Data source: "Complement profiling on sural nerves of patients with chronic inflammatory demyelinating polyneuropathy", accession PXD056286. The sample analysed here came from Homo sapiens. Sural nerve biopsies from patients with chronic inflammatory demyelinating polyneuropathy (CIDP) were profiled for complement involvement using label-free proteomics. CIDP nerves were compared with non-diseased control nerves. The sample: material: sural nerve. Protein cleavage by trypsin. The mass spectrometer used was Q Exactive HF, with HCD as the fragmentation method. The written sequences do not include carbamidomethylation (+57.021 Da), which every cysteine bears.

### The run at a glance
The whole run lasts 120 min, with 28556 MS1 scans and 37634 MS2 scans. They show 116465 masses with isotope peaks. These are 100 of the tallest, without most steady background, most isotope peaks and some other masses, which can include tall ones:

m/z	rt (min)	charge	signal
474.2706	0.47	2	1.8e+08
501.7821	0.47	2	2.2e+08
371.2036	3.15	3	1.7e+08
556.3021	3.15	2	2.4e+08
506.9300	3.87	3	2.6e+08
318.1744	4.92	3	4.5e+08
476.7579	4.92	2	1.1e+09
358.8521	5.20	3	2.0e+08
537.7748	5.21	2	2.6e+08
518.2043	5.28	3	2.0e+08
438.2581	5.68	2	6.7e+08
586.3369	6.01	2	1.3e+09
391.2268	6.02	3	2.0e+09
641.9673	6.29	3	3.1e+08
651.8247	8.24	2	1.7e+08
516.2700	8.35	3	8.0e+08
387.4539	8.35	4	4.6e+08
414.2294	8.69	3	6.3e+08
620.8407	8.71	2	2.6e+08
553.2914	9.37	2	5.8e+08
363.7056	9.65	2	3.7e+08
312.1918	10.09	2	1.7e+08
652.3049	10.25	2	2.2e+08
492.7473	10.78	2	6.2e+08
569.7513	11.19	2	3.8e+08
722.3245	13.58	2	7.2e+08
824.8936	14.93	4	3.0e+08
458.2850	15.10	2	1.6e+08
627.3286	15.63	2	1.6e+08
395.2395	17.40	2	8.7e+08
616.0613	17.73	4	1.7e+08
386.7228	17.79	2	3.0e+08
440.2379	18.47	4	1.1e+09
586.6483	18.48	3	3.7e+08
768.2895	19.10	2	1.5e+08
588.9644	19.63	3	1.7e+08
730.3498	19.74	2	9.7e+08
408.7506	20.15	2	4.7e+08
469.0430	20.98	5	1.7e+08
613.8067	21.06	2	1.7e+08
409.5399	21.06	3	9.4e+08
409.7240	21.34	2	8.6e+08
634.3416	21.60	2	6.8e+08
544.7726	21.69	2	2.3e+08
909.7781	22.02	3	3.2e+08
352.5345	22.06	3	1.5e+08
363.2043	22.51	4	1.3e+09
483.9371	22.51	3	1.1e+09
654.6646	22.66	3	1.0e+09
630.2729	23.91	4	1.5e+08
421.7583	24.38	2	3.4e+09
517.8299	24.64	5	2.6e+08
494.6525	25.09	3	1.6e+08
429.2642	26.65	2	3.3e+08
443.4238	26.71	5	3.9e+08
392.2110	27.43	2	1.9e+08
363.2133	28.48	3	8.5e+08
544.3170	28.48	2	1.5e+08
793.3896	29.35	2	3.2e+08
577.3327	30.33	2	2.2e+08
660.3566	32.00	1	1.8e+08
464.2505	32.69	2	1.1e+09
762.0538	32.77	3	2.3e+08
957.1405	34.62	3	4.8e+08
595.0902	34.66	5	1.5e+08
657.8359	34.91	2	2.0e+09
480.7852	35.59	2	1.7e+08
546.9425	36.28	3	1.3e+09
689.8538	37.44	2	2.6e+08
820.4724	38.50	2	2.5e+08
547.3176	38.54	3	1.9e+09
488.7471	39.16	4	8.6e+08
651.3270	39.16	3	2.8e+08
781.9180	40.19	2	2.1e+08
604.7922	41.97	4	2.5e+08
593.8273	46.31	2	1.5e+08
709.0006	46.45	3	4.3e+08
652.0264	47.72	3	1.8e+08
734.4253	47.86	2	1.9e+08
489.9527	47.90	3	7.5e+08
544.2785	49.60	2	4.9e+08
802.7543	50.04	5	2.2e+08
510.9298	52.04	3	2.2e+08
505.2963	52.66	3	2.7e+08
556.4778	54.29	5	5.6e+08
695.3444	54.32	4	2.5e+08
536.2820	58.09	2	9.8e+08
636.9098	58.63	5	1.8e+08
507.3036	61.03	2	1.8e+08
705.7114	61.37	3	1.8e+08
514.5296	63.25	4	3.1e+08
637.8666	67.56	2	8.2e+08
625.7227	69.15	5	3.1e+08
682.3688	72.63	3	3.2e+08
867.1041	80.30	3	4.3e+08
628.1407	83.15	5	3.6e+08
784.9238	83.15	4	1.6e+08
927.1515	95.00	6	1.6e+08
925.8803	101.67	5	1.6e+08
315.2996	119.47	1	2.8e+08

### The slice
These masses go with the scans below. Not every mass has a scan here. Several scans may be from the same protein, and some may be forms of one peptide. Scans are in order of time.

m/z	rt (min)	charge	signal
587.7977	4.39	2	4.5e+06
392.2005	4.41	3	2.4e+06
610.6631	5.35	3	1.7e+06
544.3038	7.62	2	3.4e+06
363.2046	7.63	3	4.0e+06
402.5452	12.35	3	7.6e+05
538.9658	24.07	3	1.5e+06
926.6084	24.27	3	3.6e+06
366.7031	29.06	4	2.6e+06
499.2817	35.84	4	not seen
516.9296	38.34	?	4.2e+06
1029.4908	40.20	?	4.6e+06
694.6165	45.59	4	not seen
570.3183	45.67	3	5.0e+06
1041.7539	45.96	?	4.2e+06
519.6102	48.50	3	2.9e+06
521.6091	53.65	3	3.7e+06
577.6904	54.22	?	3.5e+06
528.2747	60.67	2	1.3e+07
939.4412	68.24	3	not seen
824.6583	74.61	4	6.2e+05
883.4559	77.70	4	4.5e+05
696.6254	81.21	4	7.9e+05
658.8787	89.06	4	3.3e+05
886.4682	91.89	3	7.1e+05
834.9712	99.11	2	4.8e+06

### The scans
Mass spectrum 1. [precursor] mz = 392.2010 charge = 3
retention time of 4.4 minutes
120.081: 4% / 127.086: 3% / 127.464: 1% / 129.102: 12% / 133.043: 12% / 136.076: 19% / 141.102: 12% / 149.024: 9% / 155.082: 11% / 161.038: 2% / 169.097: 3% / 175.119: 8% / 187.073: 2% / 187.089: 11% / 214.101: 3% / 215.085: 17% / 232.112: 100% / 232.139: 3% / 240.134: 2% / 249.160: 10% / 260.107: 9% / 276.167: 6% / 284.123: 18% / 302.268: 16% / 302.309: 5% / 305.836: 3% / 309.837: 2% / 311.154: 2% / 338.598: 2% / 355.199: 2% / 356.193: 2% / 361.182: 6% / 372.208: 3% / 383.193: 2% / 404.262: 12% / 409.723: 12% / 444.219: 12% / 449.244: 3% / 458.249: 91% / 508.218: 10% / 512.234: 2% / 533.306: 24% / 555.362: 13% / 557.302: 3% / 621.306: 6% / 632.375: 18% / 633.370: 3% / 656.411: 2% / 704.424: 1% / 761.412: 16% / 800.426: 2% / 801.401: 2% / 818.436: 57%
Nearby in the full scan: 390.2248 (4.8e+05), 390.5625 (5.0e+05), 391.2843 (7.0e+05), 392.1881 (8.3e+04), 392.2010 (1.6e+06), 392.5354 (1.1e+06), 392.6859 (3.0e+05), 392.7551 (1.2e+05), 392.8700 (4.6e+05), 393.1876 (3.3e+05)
Labelled peaks: y1 (175.12), y2 (276.17), y3 (404.26), y4 (533.31), y5 (632.38), y6 (761.41), y7 (818.44), y7++ (409.72), y8++ (458.25), y8+++ (305.84), b2 (260.11), y6-H2O++ (372.21), y7-H2O (800.43), y8-H2O++ (449.24), a1 (133.04), a2 (232.11), internal-PG-CO (127.09), internal-PG (155.08), internal-GE (187.07), internal-PGE (284.12), internal-VPGE (383.19), internal-PGEVE (512.23)
First choice: CVPGEVEKTR
ID confidence: confident
Alternative assignments: none
Source protein: Nidogen-1 (NID1, P14543)

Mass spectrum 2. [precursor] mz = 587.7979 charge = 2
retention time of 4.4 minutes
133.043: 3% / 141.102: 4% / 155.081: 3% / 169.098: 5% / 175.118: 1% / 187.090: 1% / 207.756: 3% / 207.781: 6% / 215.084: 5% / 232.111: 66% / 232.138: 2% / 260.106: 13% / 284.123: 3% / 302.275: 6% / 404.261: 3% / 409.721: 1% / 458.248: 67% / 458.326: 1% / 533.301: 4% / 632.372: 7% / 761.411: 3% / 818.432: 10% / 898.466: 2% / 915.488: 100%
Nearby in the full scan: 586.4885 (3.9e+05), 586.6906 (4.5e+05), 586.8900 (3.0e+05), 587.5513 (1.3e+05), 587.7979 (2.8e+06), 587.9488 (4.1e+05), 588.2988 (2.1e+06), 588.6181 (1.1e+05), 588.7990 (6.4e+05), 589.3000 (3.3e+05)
Same neutral mass as scan 1, at another charge and at about the same time. Recurring here: scan 1's y1, y3, y4, y5, y6, y7, y7++ and y8++.
Labelled peaks: y1 (175.12), y3 (404.26), y4 (533.30), y5 (632.37), y6 (761.41), y7 (818.43), y7++ (409.72), y8 (915.49), y8++ (458.25), b2 (260.11), y8-NH3 (898.47), a1 (133.04), a2 (232.11), internal-PG (155.08), internal-PGE (284.12)
First choice: CVPGEVEKTR
ID confidence: confident
Alternative assignments: none
Source protein: Nidogen-1 (NID1, P14543)

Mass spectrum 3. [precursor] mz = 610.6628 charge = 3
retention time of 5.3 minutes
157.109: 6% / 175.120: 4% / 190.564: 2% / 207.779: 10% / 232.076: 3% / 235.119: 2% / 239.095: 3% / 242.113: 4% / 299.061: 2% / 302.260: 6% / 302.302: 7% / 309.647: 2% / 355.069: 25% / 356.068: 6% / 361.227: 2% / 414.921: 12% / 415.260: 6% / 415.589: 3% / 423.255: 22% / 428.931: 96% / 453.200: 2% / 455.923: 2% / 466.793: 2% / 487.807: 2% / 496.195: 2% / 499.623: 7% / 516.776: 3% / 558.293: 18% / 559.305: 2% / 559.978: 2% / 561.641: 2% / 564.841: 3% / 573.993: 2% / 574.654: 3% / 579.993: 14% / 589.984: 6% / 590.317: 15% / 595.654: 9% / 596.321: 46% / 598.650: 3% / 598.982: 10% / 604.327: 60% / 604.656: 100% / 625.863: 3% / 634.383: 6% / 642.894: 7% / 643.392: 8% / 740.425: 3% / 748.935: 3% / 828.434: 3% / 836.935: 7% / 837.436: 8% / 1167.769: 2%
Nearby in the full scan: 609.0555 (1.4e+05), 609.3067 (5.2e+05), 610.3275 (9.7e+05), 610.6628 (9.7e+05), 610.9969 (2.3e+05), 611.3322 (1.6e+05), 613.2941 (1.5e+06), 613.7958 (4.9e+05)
Labelled peaks: y1 (175.12), y6++ (361.23), y8++ (487.81), y11++ (642.89), y13++ (748.94), y13+++ (499.62), b2 (232.08), y1-H2O (157.11), y11-NH3++ (634.38), y13-NH3++ (740.43), precursor-H2O+++ (604.33), precursor-NH3+++ (604.66), y11++ isotope (643.39)
First choice: ACTPDGPRPRPRPVPR picked at isotope +1
ID confidence: likely
Alternative assignments: none
Source protein: von Willebrand factor A domain-containing protein 1 (VWA1, Q6PCB0), if the peptide is right

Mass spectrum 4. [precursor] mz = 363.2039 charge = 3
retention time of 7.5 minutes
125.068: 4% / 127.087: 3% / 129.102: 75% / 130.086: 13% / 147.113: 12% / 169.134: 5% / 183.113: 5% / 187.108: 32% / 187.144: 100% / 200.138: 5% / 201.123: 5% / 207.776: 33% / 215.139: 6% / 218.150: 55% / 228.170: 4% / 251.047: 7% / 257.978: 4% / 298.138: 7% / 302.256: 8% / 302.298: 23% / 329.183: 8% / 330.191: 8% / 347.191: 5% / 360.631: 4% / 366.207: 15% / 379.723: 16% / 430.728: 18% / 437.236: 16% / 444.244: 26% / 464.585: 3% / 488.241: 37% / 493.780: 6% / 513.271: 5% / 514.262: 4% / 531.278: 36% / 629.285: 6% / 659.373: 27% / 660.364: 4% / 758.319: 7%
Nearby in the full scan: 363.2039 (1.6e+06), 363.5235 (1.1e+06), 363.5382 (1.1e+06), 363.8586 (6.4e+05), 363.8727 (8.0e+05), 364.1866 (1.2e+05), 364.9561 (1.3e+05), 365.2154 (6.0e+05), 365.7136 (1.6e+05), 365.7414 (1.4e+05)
Labelled peaks: y1 (147.11), y2 (218.15), y3 (347.19), y4 (444.24), y5 (531.28), y6 (659.37), y6++ (330.19), y7++ (379.72), y8++ (437.24), y9++ (493.78), b2 (215.14), y1-H2O (129.10), y1-NH3 (130.09), y2-H2O (200.14), y2-NH3 (201.12), y3-H2O (329.18), y5-H2O (513.27), a2 (187.14), internal-VK (228.17), internal-PEA (298.14)
First choice: TLDVKSPEAK
ID confidence: confident
Alternative assignments: none
Source protein: Neurofilament heavy polypeptide (NEFH, P12036)

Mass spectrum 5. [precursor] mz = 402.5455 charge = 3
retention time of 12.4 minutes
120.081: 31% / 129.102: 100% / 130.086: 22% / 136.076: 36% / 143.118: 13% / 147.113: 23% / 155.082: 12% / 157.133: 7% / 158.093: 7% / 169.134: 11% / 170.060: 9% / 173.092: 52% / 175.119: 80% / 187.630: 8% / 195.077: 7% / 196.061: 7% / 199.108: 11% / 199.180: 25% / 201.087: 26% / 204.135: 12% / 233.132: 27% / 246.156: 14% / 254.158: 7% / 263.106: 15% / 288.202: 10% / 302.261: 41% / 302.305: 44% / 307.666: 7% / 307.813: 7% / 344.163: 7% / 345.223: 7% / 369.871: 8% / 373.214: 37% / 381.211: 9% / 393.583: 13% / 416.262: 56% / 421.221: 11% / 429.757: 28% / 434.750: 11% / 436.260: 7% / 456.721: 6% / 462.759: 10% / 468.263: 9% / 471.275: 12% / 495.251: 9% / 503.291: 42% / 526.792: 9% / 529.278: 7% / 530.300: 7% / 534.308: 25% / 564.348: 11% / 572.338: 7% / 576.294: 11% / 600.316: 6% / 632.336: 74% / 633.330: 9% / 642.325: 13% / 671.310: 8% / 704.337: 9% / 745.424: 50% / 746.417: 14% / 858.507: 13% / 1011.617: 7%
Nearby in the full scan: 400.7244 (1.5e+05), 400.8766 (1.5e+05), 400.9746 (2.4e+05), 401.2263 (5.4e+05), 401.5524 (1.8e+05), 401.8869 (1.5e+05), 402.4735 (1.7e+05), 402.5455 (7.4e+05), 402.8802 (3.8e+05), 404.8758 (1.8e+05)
Labelled peaks: y1 (175.12), y3++ (187.63), y4 (503.29), y5 (632.34), y6 (745.42), y6++ (373.21), y7 (858.51), y7++ (429.76), b2 (201.09), y1-NH3 (158.09), y5-H2O++ (307.67), a2 (173.09), precursor-CH4SO+++ (381.21)
First choice: AEM[Oxidation]LLEEAKR
ID confidence: confident
Alternative assignments: none
Source protein: Laminin subunit beta-1 (LAMB1, P07942)

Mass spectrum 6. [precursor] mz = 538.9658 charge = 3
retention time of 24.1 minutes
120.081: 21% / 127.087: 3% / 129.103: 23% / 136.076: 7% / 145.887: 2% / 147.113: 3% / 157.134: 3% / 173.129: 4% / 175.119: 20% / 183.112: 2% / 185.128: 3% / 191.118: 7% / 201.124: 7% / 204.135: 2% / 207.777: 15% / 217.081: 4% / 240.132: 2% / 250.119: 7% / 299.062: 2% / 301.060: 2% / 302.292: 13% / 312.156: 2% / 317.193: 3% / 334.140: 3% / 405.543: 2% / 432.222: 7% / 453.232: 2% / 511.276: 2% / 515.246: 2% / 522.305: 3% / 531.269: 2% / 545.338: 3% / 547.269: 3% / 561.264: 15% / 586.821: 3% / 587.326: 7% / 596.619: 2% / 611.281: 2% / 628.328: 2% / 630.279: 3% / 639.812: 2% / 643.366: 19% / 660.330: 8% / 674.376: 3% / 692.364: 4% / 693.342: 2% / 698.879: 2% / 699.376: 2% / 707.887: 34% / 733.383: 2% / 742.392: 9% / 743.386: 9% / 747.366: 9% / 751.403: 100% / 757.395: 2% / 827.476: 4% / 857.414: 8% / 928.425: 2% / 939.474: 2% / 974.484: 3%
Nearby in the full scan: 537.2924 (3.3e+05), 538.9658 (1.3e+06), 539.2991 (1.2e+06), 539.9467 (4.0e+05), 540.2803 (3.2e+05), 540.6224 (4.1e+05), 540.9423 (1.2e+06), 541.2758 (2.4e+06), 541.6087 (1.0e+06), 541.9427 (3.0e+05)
Labelled peaks: y1 (175.12), y4 (545.34), y8++ (522.31), y9++ (586.82), y10++ (643.37), y11++ (707.89), y12++ (751.40), b2 (201.12), y11-H2O++ (698.88), y11-NH3++ (699.38), y12-H2O++ (742.39), b2-H2O (183.11), b3-H2O (312.16), a2 (173.13), internal-SE (217.08)
First choice: ISELERNVEELKR
ID confidence: confident
Alternative assignments: none
Source protein: Laminin subunit beta-1 (LAMB1, P07942)

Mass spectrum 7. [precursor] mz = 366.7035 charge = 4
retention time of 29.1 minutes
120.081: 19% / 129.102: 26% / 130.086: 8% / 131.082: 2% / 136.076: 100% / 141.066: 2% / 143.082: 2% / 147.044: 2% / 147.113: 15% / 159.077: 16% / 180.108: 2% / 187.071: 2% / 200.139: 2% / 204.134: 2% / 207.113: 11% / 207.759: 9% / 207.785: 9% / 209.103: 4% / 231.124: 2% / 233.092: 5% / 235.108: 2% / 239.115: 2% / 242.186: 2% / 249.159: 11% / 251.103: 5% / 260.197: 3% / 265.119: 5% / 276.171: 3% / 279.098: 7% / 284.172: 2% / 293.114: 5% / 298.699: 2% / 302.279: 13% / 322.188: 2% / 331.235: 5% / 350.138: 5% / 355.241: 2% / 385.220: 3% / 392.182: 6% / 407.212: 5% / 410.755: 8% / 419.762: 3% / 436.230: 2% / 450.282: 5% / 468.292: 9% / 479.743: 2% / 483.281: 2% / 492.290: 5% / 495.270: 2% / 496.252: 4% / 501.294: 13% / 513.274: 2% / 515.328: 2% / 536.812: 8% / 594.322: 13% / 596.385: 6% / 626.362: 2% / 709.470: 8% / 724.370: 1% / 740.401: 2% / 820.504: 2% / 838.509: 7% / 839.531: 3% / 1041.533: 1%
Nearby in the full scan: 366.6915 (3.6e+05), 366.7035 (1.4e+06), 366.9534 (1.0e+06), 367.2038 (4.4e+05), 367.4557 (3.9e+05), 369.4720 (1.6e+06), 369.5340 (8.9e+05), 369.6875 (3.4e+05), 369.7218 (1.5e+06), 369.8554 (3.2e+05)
Labelled peaks: y1 (147.11), y2 (260.20), y3 (331.24), y4 (468.29), y5 (596.39), y5++ (298.70), y6 (709.47), y6++ (355.24), y7 (838.51), y7++ (419.76), y8++ (501.29), y9++ (536.81), y10++ (594.32), b3 (392.18), y1-H2O (129.10), y1-NH3 (130.09), y2-H2O (242.19), y4-H2O (450.28), y7-H2O (820.50), y7-H2O++ (410.76), y8-H2O++ (492.29), a2 (249.16), internal-DA-CO (159.08), internal-DA (187.07), internal-AY-CO (207.11), internal-HA (209.10), internal-AY (235.11), internal-YD-CO (251.10), internal-YE-CO (265.12), internal-YD (279.10), internal-YE (293.11), internal-HAL (322.19), internal-YDA (350.14), Y immonium (136.08)
First choice: LYDAYELKHALK
ID confidence: confident
Alternative assignments: none
Source protein: Annexin A5 (ANXA5, P08758)

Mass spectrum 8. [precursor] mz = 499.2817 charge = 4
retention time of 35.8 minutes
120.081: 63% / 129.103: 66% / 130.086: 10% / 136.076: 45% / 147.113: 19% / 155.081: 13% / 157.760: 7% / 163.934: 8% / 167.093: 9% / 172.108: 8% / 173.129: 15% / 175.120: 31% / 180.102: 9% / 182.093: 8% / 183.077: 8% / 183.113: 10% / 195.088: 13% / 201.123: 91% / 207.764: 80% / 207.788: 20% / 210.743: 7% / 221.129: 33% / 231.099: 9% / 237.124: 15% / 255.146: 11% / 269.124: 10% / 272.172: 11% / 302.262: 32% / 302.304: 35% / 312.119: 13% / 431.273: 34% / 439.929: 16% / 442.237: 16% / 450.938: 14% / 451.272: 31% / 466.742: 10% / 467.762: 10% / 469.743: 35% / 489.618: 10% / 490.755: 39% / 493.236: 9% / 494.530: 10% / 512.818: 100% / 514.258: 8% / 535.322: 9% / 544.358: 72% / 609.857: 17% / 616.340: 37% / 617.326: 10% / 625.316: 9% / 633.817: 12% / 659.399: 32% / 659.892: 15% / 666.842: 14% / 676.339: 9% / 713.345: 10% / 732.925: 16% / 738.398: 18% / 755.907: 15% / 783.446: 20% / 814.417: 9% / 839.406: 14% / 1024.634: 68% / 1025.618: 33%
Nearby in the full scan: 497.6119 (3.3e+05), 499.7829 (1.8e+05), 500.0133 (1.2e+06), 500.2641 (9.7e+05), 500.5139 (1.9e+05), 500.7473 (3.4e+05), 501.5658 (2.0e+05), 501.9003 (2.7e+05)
Labelled peaks: y1 (175.12), y3 (431.27), y4 (544.36), y9 (1024.63), y9++ (512.82), y11++ (609.86), y12++ (659.40), y12+++ (439.93), y13++ (732.93), y14++ (783.45), b6 (676.34), b2-H2O (182.09), b2-NH3 (183.08), b3-NH3 (312.12), b8-H2O (814.42), b13-H2O++ (666.84), a2 (172.11), precursor-H2O++++ (494.53), internal-PGN (269.12), F immonium (120.08)
First choice: QAEVTFVGHPGNLVIKQR picked at isotope +1
ID confidence: probable
Alternative assignments: none
Source protein: Nidogen-1 (NID1, P14543)

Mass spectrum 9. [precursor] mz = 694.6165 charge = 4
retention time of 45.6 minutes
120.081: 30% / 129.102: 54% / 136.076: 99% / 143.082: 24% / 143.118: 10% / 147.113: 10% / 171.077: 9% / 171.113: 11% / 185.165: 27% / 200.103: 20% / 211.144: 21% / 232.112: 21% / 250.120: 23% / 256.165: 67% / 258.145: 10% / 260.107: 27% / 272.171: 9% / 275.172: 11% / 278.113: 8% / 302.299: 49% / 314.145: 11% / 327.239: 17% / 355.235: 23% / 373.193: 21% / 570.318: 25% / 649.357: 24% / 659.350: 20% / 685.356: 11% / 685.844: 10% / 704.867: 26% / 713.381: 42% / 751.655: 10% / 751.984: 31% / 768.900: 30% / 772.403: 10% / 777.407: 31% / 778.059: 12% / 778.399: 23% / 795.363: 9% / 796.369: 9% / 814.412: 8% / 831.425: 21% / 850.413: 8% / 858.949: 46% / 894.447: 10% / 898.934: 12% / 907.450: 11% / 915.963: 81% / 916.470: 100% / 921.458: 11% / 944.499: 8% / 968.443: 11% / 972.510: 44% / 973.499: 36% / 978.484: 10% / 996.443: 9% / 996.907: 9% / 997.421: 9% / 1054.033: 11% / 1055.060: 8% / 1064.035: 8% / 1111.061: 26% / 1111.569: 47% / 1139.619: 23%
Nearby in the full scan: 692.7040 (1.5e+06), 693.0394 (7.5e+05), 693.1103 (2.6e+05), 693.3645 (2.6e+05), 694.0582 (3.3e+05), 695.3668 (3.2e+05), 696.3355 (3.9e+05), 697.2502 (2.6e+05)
Labelled peaks: y1 (147.11), y2 (275.17), y9 (1139.62), y9++ (570.32), y11++ (649.36), y12++ (713.38), y13++ (777.41), y14++ (858.95), y15++ (915.96), y16++ (972.51), y17++ (1054.03), y18++ (1111.06), b2 (143.08), b3 (256.17), b4 (355.24), b8 (831.43), y1-H2O (129.10), y2-NH3 (258.15), y12-NH3++ (704.87), y13-NH3++ (768.90), y15-NH3++ (907.45), b8-NH3 (814.41), a4 (327.24), internal-VA-CO (143.12), internal-VA (171.11), internal-AQ (200.10), internal-NY-CO (250.12), internal-NY (278.11), internal-AQN (314.15), F immonium (120.08), Y immonium (136.08), y15++ isotope (916.47), y18++ isotope (1111.57)
First choice: AALVAQNYINYQQGTPHRVFEVQK picked at isotope +1
ID confidence: confident
Alternative assignments: none
Source protein: Latexin (LXN, Q9BS40)

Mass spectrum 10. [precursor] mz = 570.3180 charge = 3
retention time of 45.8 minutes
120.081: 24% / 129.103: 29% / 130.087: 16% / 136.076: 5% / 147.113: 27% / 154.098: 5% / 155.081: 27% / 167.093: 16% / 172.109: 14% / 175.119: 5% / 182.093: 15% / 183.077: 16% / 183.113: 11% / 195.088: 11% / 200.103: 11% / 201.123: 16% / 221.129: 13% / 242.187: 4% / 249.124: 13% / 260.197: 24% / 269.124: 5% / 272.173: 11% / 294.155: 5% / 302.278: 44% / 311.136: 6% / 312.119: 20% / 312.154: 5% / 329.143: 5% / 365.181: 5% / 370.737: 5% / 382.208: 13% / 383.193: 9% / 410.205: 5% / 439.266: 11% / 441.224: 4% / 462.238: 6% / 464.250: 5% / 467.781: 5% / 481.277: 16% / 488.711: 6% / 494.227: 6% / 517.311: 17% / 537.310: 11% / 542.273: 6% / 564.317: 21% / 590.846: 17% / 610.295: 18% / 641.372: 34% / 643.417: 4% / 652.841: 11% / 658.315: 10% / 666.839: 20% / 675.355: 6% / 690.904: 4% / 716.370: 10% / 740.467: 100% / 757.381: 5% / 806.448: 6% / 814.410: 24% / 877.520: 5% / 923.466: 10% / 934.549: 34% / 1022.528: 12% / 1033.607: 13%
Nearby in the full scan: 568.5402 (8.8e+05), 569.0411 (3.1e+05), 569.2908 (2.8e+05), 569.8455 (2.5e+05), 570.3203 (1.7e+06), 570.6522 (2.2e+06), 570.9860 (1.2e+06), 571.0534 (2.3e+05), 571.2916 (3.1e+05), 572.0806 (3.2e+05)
Labelled peaks: y1 (147.11), y2 (260.20), y6 (643.42), y7 (740.47), y7++ (370.74), y8 (877.52), y8++ (439.27), y9 (934.55), y9++ (467.78), y10 (1033.61), y10++ (517.31), y11++ (590.85), y12++ (641.37), y13++ (690.90), b2 (200.10), b3 (329.14), y1-H2O (129.10), y1-NH3 (130.09), y2-H2O (242.19), b2-H2O (182.09), b2-NH3 (183.08), b3-H2O (311.14), b3-NH3 (312.12), b4-H2O (410.21), b6-H2O (658.32), b7-H2O (757.38), b8-H2O (814.41), b12-H2O++ (610.30), b13-H2O++ (666.84), b14-H2O++ (716.37), a2 (172.11), precursor-H2O+++ (564.32), internal-PG (155.08), internal-GH-CO (167.09), internal-VT-H2O (183.11), internal-GH (195.09), internal-VT (201.12), internal-TF-CO (221.13), internal-TF (249.12), internal-PGN (269.12), internal-VGH (294.16), internal-PGNL (382.21), internal-FVGH (441.22), internal-PGNLV (481.28), F immonium (120.08)
First choice: QAEVTFVGHPGNLVIK
ID confidence: confident
Alternative assignments: none
Source protein: Nidogen-1 (NID1, P14543)

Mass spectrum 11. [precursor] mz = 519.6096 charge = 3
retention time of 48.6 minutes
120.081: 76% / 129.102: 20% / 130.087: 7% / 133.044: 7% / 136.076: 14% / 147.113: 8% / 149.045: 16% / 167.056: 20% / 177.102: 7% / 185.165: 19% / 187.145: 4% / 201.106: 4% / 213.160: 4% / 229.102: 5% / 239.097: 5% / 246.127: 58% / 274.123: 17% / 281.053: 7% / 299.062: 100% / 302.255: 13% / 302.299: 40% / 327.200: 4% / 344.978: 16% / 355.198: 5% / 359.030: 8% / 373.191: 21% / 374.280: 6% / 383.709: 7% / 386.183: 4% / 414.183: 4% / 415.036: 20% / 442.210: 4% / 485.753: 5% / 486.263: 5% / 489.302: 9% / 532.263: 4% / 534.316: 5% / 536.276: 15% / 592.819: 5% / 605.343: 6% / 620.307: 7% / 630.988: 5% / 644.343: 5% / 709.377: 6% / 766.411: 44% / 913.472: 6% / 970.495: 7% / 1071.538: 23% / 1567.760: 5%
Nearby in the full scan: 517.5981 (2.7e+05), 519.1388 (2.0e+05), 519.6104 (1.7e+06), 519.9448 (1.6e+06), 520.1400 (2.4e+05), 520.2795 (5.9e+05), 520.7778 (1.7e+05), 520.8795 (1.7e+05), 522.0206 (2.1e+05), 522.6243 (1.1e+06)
Labelled peaks: y1 (147.11), y3 (374.28), y4 (489.30), y6 (709.38), y6++ (355.20), y7 (766.41), y7++ (383.71), y8 (913.47), y9 (970.50), y9++ (485.75), y10 (1071.54), y10++ (536.28), y11++ (592.82), b2 (274.12), b3 (373.19), b6 (644.34), y1-H2O (129.10), y1-NH3 (130.09), a1 (133.04), a2 (246.13), internal-LV-CO (185.17), internal-LV (213.16), F immonium (120.08), Y immonium (136.08)
First choice: CLVLTGFGGYDKVK
ID confidence: confident
Alternative assignments: none
Source protein: Synaptic vesicle membrane protein VAT-1 homolog (VAT1, Q99536)

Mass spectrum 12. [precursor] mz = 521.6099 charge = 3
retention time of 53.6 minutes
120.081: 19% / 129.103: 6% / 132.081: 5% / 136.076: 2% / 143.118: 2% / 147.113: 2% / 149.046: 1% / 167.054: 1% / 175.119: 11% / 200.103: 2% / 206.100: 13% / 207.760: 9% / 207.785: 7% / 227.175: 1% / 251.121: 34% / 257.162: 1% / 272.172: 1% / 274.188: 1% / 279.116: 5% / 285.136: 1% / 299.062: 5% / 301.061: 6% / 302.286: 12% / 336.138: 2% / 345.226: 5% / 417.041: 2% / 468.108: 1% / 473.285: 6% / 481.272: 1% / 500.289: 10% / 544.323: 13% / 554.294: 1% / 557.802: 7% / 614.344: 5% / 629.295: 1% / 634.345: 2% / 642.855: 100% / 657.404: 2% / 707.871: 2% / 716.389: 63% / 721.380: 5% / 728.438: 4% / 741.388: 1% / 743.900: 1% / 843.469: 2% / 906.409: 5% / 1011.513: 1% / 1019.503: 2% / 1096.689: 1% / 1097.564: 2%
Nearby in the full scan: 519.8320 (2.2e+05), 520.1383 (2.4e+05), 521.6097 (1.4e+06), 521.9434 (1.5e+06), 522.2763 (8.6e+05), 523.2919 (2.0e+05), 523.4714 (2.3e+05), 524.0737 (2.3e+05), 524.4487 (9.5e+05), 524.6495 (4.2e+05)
Labelled peaks: y1 (175.12), y2 (274.19), y3 (345.23), y4 (473.29), y5 (544.32), y6 (657.40), y7 (728.44), y8 (843.47), y9++ (500.29), y10++ (557.80), y11++ (614.34), y12++ (642.86), y13++ (716.39), b2 (279.12), b3 (336.14), b8 (906.41), b9 (1019.50), y2-NH3 (257.16), y10-NH3 (1097.56), y12-NH3++ (634.35), y13-NH3++ (707.87), a2 (251.12), internal-AQ (200.10), F immonium (120.08)
First choice: MFGIDRDAIAQAVR
ID confidence: confident
Alternative assignments: none
Source protein: Transketolase (TKT, P29401)

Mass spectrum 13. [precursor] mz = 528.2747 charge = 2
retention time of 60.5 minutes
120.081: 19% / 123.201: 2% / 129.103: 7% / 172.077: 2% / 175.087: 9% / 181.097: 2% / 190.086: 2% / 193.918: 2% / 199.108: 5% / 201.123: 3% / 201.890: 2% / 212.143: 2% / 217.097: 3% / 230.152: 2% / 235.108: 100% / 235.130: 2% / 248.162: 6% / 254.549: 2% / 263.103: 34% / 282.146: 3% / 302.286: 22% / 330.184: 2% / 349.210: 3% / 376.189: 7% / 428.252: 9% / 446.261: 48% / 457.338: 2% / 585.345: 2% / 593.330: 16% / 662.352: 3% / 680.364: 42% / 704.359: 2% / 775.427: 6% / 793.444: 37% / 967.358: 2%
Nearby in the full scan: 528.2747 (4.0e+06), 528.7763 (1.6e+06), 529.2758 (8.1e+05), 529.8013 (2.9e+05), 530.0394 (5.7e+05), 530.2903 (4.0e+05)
Labelled peaks: y4 (680.36), y5 (793.44), b2 (263.10), b3 (376.19), y4-H2O (662.35), a2 (235.11), F immonium (120.08)
First choice: DFLRYWR
ID confidence: possible
Alternative assignments: none
Source protein: Serine palmitoyltransferase 2 (SPTLC2, O15270), if the peptide is right

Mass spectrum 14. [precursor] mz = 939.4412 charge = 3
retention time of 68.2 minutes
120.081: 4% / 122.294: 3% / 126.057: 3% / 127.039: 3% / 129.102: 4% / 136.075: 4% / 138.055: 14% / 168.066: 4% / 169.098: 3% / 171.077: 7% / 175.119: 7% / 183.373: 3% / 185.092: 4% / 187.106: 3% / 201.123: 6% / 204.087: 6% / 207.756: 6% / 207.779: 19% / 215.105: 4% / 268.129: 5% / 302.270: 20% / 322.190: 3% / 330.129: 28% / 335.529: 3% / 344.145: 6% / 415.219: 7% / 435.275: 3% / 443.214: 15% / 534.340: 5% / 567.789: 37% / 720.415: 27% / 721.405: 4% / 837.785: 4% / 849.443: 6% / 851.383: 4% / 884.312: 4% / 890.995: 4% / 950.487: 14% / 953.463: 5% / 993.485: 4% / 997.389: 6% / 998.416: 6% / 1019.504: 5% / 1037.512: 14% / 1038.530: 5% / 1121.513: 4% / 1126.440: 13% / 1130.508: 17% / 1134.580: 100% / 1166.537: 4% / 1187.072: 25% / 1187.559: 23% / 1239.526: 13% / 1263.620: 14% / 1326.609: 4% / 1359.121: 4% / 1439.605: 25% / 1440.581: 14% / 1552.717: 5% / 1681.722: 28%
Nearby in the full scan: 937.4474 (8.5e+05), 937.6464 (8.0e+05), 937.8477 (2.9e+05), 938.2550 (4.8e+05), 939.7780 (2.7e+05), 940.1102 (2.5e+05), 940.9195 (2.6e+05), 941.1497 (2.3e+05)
Labelled peaks: y1 (175.12), y2 (322.19), y3 (435.28), y4 (534.34), y6 (720.42), y7 (849.44), y8 (950.49), y9 (1037.51), y10 (1134.58), y10++ (567.79), y11 (1263.62), y19++ (1130.51), y20++ (1187.07), b2 (215.11), b3 (330.13), b4 (443.21), b12 (1439.61), b13 (1552.72), b14 (1681.72), y9-H2O (1019.50), y19-H2O++ (1121.51), a2 (187.11), a4 (415.22), internal-PS (185.09), internal-DDI (344.15), F immonium (120.08), Y immonium (136.08)
First choice: VDDIICDSRYSDIEPSTEGEVIFR picked at isotope +1
ID confidence: confident
Alternative assignments: none
Source protein: Laminin subunit beta-1 (LAMB1, P07942)

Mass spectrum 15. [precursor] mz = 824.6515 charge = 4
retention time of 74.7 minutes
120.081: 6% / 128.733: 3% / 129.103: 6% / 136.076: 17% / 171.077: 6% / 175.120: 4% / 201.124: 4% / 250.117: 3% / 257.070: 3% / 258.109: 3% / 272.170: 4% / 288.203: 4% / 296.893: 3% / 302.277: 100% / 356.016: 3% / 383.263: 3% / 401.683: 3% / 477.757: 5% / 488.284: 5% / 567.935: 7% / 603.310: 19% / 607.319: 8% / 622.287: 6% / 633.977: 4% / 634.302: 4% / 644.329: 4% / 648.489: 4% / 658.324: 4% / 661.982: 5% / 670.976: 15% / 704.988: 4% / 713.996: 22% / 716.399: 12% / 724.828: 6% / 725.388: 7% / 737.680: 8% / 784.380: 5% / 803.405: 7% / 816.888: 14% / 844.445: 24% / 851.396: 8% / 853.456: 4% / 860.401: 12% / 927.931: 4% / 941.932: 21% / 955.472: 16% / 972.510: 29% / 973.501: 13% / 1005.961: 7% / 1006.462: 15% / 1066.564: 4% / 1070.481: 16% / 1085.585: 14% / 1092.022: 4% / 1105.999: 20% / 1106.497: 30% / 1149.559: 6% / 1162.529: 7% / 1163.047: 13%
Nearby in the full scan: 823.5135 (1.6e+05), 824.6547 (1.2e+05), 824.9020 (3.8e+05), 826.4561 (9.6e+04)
Labelled peaks: y1 (175.12), y2 (288.20), y4 (488.28), y5 (603.31), y6 (716.40), y7 (844.45), y8 (972.51), y9 (1085.59), b12++ (724.83), b14++ (816.89), b15++ (860.40), b16++ (941.93), b17++ (1005.96), b17+++ (670.98), b18++ (1070.48), b18+++ (714.00), b19++ (1106.00), b19+++ (737.68), b20++ (1162.53), y8-NH3 (955.47), y8-H2O++ (477.76), b15-H2O++ (851.40), internal-QE (258.11), Y immonium (136.08), b17++ isotope (1006.46), b19++ isotope (1106.50)
First choice: [Gln->pyro-Glu]-QRSELEDRHQADIASYQEAIQQLDAELR
ID confidence: confident
Alternative assignments: none
Source protein: Neurofilament heavy polypeptide (NEFH, P12036)

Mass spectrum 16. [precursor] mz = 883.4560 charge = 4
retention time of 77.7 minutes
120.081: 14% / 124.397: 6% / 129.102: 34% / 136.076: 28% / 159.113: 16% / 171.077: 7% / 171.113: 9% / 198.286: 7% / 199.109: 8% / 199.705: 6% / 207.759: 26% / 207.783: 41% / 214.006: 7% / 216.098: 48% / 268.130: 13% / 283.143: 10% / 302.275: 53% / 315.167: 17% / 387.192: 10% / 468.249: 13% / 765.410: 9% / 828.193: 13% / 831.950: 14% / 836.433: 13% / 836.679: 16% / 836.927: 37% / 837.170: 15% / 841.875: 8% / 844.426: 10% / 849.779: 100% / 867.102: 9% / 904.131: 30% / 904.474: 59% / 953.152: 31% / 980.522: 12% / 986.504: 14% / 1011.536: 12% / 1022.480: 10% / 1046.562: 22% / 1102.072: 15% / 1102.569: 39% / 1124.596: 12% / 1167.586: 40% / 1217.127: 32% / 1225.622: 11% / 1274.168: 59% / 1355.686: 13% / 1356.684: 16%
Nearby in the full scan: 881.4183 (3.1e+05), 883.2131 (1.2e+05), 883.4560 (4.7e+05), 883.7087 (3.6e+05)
Labelled peaks: y6 (765.41), y15++ (831.95), y19++ (1046.56), y21++ (1124.60), y23++ (1225.62), y24++ (1274.17), y24+++ (849.78), y25++ (1355.69), y25+++ (904.13), y26+++ (953.15), y31++++ (836.43), y23-NH3++ (1217.13), a2 (159.11), F immonium (120.08), Y immonium (136.08), y31++++ isotope (836.68), y31++++ 2nd isotope (836.93), y31++++ 3rd isotope (837.17)
First choice: SVPTSTVFYPSDGVATEKAVELAANTKGICFIR picked at isotope +2
ID confidence: probable
Alternative assignments: none
Source protein: Transketolase (TKT, P29401)

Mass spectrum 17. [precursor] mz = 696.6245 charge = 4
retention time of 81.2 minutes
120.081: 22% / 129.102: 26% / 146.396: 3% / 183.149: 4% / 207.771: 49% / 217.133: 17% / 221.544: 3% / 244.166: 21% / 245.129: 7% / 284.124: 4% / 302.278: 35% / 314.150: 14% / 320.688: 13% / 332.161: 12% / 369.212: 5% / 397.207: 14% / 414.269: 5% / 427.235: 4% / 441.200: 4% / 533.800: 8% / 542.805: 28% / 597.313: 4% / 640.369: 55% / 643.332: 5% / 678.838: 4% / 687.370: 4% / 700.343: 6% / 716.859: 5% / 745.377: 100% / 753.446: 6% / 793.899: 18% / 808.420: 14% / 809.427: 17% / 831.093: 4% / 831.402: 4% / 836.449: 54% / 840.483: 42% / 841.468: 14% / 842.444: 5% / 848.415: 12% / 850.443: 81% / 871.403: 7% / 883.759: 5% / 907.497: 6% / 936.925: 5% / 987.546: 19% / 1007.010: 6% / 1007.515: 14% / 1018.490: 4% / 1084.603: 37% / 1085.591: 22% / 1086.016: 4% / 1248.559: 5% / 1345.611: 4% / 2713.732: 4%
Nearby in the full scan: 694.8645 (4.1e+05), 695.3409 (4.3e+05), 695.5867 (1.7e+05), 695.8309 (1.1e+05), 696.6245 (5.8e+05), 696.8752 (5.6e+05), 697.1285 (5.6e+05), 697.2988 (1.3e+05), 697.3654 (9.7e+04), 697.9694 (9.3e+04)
Labelled peaks: y2 (244.17), y4 (414.27), y6 (640.37), y6++ (320.69), y7 (753.45), y8 (840.48), y9 (987.55), y10 (1084.60), y10++ (542.81), b11++ (643.33), b12++ (716.86), b13++ (745.38), b14++ (793.90), b15++ (850.44), y1-H2O (129.10), y10-H2O++ (533.80), b18-H2O++ (1007.01), b18-NH3++ (1007.52), internal-PF-CO (217.13), internal-PF (245.13), internal-PEG (284.12), internal-PFS-H2O (314.15), internal-PFS (332.16), internal-LPEG (397.21), F immonium (120.08)
First choice: KLLEGEECRIGFGPIPFSLPEGLPK
ID confidence: probable
Alternative assignments: none
Source protein: Neurofilament heavy polypeptide (NEFH, P12036)

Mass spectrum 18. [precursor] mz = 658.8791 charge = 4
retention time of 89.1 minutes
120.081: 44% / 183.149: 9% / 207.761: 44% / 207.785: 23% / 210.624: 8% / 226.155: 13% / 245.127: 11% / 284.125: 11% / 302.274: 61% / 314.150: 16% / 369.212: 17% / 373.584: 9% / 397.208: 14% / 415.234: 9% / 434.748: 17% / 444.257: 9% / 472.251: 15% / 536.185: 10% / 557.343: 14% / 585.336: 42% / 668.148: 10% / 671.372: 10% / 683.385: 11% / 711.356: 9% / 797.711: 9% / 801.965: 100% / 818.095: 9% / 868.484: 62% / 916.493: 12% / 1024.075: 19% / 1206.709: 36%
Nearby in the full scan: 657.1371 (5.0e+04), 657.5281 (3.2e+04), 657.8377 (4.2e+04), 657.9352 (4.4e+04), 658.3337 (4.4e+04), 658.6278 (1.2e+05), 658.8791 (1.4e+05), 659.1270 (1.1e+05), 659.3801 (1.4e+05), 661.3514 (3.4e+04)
Labelled peaks: y8 (868.48), y8++ (434.75), y11 (1206.71), y15++ (801.97), b5 (472.25), b6 (585.34), b9 (916.49), b20++ (1024.08), a5 (444.26), a6 (557.34), internal-PK (226.16), internal-PF (245.13), internal-PEG (284.13), internal-LPEG (397.21), internal-FGPI (415.23), F immonium (120.08)
First choice: IGFGPIPFSLPEGLPKIPSVSTHIK picked at isotope +1
ID confidence: probable
Alternative assignments: none
Source protein: Neurofilament heavy polypeptide (NEFH, P12036)

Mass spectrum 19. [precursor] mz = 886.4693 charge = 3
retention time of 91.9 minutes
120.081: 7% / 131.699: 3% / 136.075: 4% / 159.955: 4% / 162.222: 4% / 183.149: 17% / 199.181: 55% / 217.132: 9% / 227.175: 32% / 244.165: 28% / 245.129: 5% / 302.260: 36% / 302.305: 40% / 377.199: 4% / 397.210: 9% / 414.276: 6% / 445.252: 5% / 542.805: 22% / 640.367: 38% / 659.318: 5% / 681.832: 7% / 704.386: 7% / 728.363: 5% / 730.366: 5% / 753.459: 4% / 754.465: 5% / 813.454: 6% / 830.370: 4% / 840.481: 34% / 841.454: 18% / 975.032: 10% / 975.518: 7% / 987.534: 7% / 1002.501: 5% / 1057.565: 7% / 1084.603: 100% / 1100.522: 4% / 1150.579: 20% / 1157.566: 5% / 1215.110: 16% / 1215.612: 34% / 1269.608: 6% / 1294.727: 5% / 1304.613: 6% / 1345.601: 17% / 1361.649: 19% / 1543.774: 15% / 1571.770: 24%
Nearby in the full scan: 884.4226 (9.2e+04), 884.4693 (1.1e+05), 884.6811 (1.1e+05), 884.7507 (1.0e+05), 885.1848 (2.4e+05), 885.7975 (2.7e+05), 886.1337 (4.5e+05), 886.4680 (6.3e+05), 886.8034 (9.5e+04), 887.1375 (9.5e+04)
Labelled peaks: y2 (244.17), y4 (414.28), y6 (640.37), y7 (753.46), y8 (840.48), y9 (987.53), y10 (1084.60), y10++ (542.81), y12 (1294.73), y19++ (1057.57), y21++ (1150.58), y22++ (1215.11), b2 (227.18), b9 (1100.52), b10 (1157.57), b11 (1304.61), b12 (1361.65), b14 (1571.77), a2 (199.18), internal-PF-CO (217.13), internal-PF (245.13), internal-LPEG (397.21), F immonium (120.08), y7 isotope (754.47), y22++ isotope (1215.61)
First choice: LLEGEECRIGFGPIPFSLPEGLPK picked at isotope +2
ID confidence: confident
Alternative assignments: none
Source protein: Neurofilament heavy polypeptide (NEFH, P12036)

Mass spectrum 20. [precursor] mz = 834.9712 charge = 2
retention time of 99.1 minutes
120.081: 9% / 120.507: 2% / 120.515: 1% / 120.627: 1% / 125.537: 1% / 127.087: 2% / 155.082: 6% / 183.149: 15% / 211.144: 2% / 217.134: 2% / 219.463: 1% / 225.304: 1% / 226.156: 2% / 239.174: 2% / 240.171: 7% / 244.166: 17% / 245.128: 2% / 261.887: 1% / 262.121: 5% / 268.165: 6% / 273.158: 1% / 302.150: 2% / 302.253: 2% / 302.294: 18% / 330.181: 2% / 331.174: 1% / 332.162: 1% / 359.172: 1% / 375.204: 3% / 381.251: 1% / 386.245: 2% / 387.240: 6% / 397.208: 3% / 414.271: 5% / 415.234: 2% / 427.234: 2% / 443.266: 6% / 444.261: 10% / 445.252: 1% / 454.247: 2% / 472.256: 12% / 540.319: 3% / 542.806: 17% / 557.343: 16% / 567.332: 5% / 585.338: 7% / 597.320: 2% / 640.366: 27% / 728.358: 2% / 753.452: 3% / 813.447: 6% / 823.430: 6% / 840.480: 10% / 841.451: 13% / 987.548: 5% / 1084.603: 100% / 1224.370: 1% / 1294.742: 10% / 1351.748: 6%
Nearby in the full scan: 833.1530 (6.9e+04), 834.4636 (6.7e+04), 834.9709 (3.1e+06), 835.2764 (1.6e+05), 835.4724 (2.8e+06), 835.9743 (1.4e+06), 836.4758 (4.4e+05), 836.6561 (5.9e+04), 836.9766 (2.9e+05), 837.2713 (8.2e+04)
Compared with scan 17, the neutral mass is about 1114.54 Da lighter. Recurring here: that scan's y2, y4, y6, y7, y8, y9, y10 and y10++.
Labelled peaks: y2 (244.17), y4 (414.27), y6 (640.37), y7 (753.45), y8 (840.48), y9 (987.55), y10 (1084.60), y10++ (542.81), y12 (1294.74), b4 (375.20), b5 (472.26), b6 (585.34), y2-H2O (226.16), b5-H2O (454.25), b6-H2O (567.33), a5 (444.26), a6 (557.34), internal-GP-CO (127.09), internal-GP (155.08), internal-PI-CO (183.15), internal-PI (211.14), internal-PF-CO (217.13), internal-PF (245.13), internal-GFG (262.12), internal-GPI (268.17), internal-FGP (302.15), internal-PFS (332.16), internal-GFGP (359.17), internal-LPEG (397.21), internal-FGPI (415.23), F immonium (120.08)
First choice: IGFGPIPFSLPEGLPK
ID confidence: confident
Alternative assignments: none
Source protein: Neurofilament heavy polypeptide (NEFH, P12036)

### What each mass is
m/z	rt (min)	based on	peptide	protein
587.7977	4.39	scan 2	CVPGEVEKTR	NID1
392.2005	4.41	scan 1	CVPGEVEKTR	NID1
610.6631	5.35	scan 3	ACTPDGPRPRPRPVPR picked at isotope +1 (uncertain)	VWA1, if the peptide is right
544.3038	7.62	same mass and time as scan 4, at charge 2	TLDVKSPEAK	NEFH
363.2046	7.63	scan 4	TLDVKSPEAK	NEFH
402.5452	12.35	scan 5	AEM[Oxidation]LLEEAKR	LAMB1
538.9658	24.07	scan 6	ISELERNVEELKR	LAMB1
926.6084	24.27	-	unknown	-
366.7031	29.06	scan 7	LYDAYELKHALK	ANXA5
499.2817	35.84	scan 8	QAEVTFVGHPGNLVIKQR picked at isotope +1	NID1
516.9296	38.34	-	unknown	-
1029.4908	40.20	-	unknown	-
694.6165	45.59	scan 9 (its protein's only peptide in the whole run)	AALVAQNYINYQQGTPHRVFEVQK picked at isotope +1	LXN (rests on one peptide)
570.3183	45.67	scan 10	QAEVTFVGHPGNLVIK	NID1
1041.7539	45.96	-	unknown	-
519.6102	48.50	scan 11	CLVLTGFGGYDKVK	VAT1
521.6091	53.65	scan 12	MFGIDRDAIAQAVR	TKT
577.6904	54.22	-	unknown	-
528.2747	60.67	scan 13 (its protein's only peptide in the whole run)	DFLRYWR (only a guess)	SPTLC2, if the peptide is right (rests on one peptide)
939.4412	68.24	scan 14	VDDIICDSRYSDIEPSTEGEVIFR picked at isotope +1	LAMB1
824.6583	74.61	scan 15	[Gln->pyro-Glu]-QRSELEDRHQADIASYQEAIQQLDAELR	NEFH
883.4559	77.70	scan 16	SVPTSTVFYPSDGVATEKAVELAANTKGICFIR picked at isotope +2	TKT
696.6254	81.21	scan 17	KLLEGEECRIGFGPIPFSLPEGLPK	NEFH
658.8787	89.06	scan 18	IGFGPIPFSLPEGLPKIPSVSTHIK picked at isotope +1	NEFH
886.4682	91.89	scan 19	LLEGEECRIGFGPIPFSLPEGLPK picked at isotope +2	NEFH
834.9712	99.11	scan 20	IGFGPIPFSLPEGLPK	NEFH

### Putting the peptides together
- Scans 1, 2, 8 and 10: 3 peptides of Nidogen-1 (NID1, P14543). These scans cover residues 519-536 and 839-848 of its 1247 residues.
- Scans 4, 15, 17, 18, 19 and 20: 6 peptides of Neurofilament heavy polypeptide (NEFH, P12036). These scans cover residues 345-372, 404-437 and 758-767 of its 1020 residues.
- Scans 5, 6 and 14: 3 peptides of Laminin subunit beta-1 (LAMB1, P07942). These scans cover residues 185-208, 1571-1580 and 1648-1660 of its 1786 residues.
- Scans 12 and 16: 2 peptides of Transketolase (TKT, P29401). These scans cover residues 439-471 and 604-617 of its 623 residues.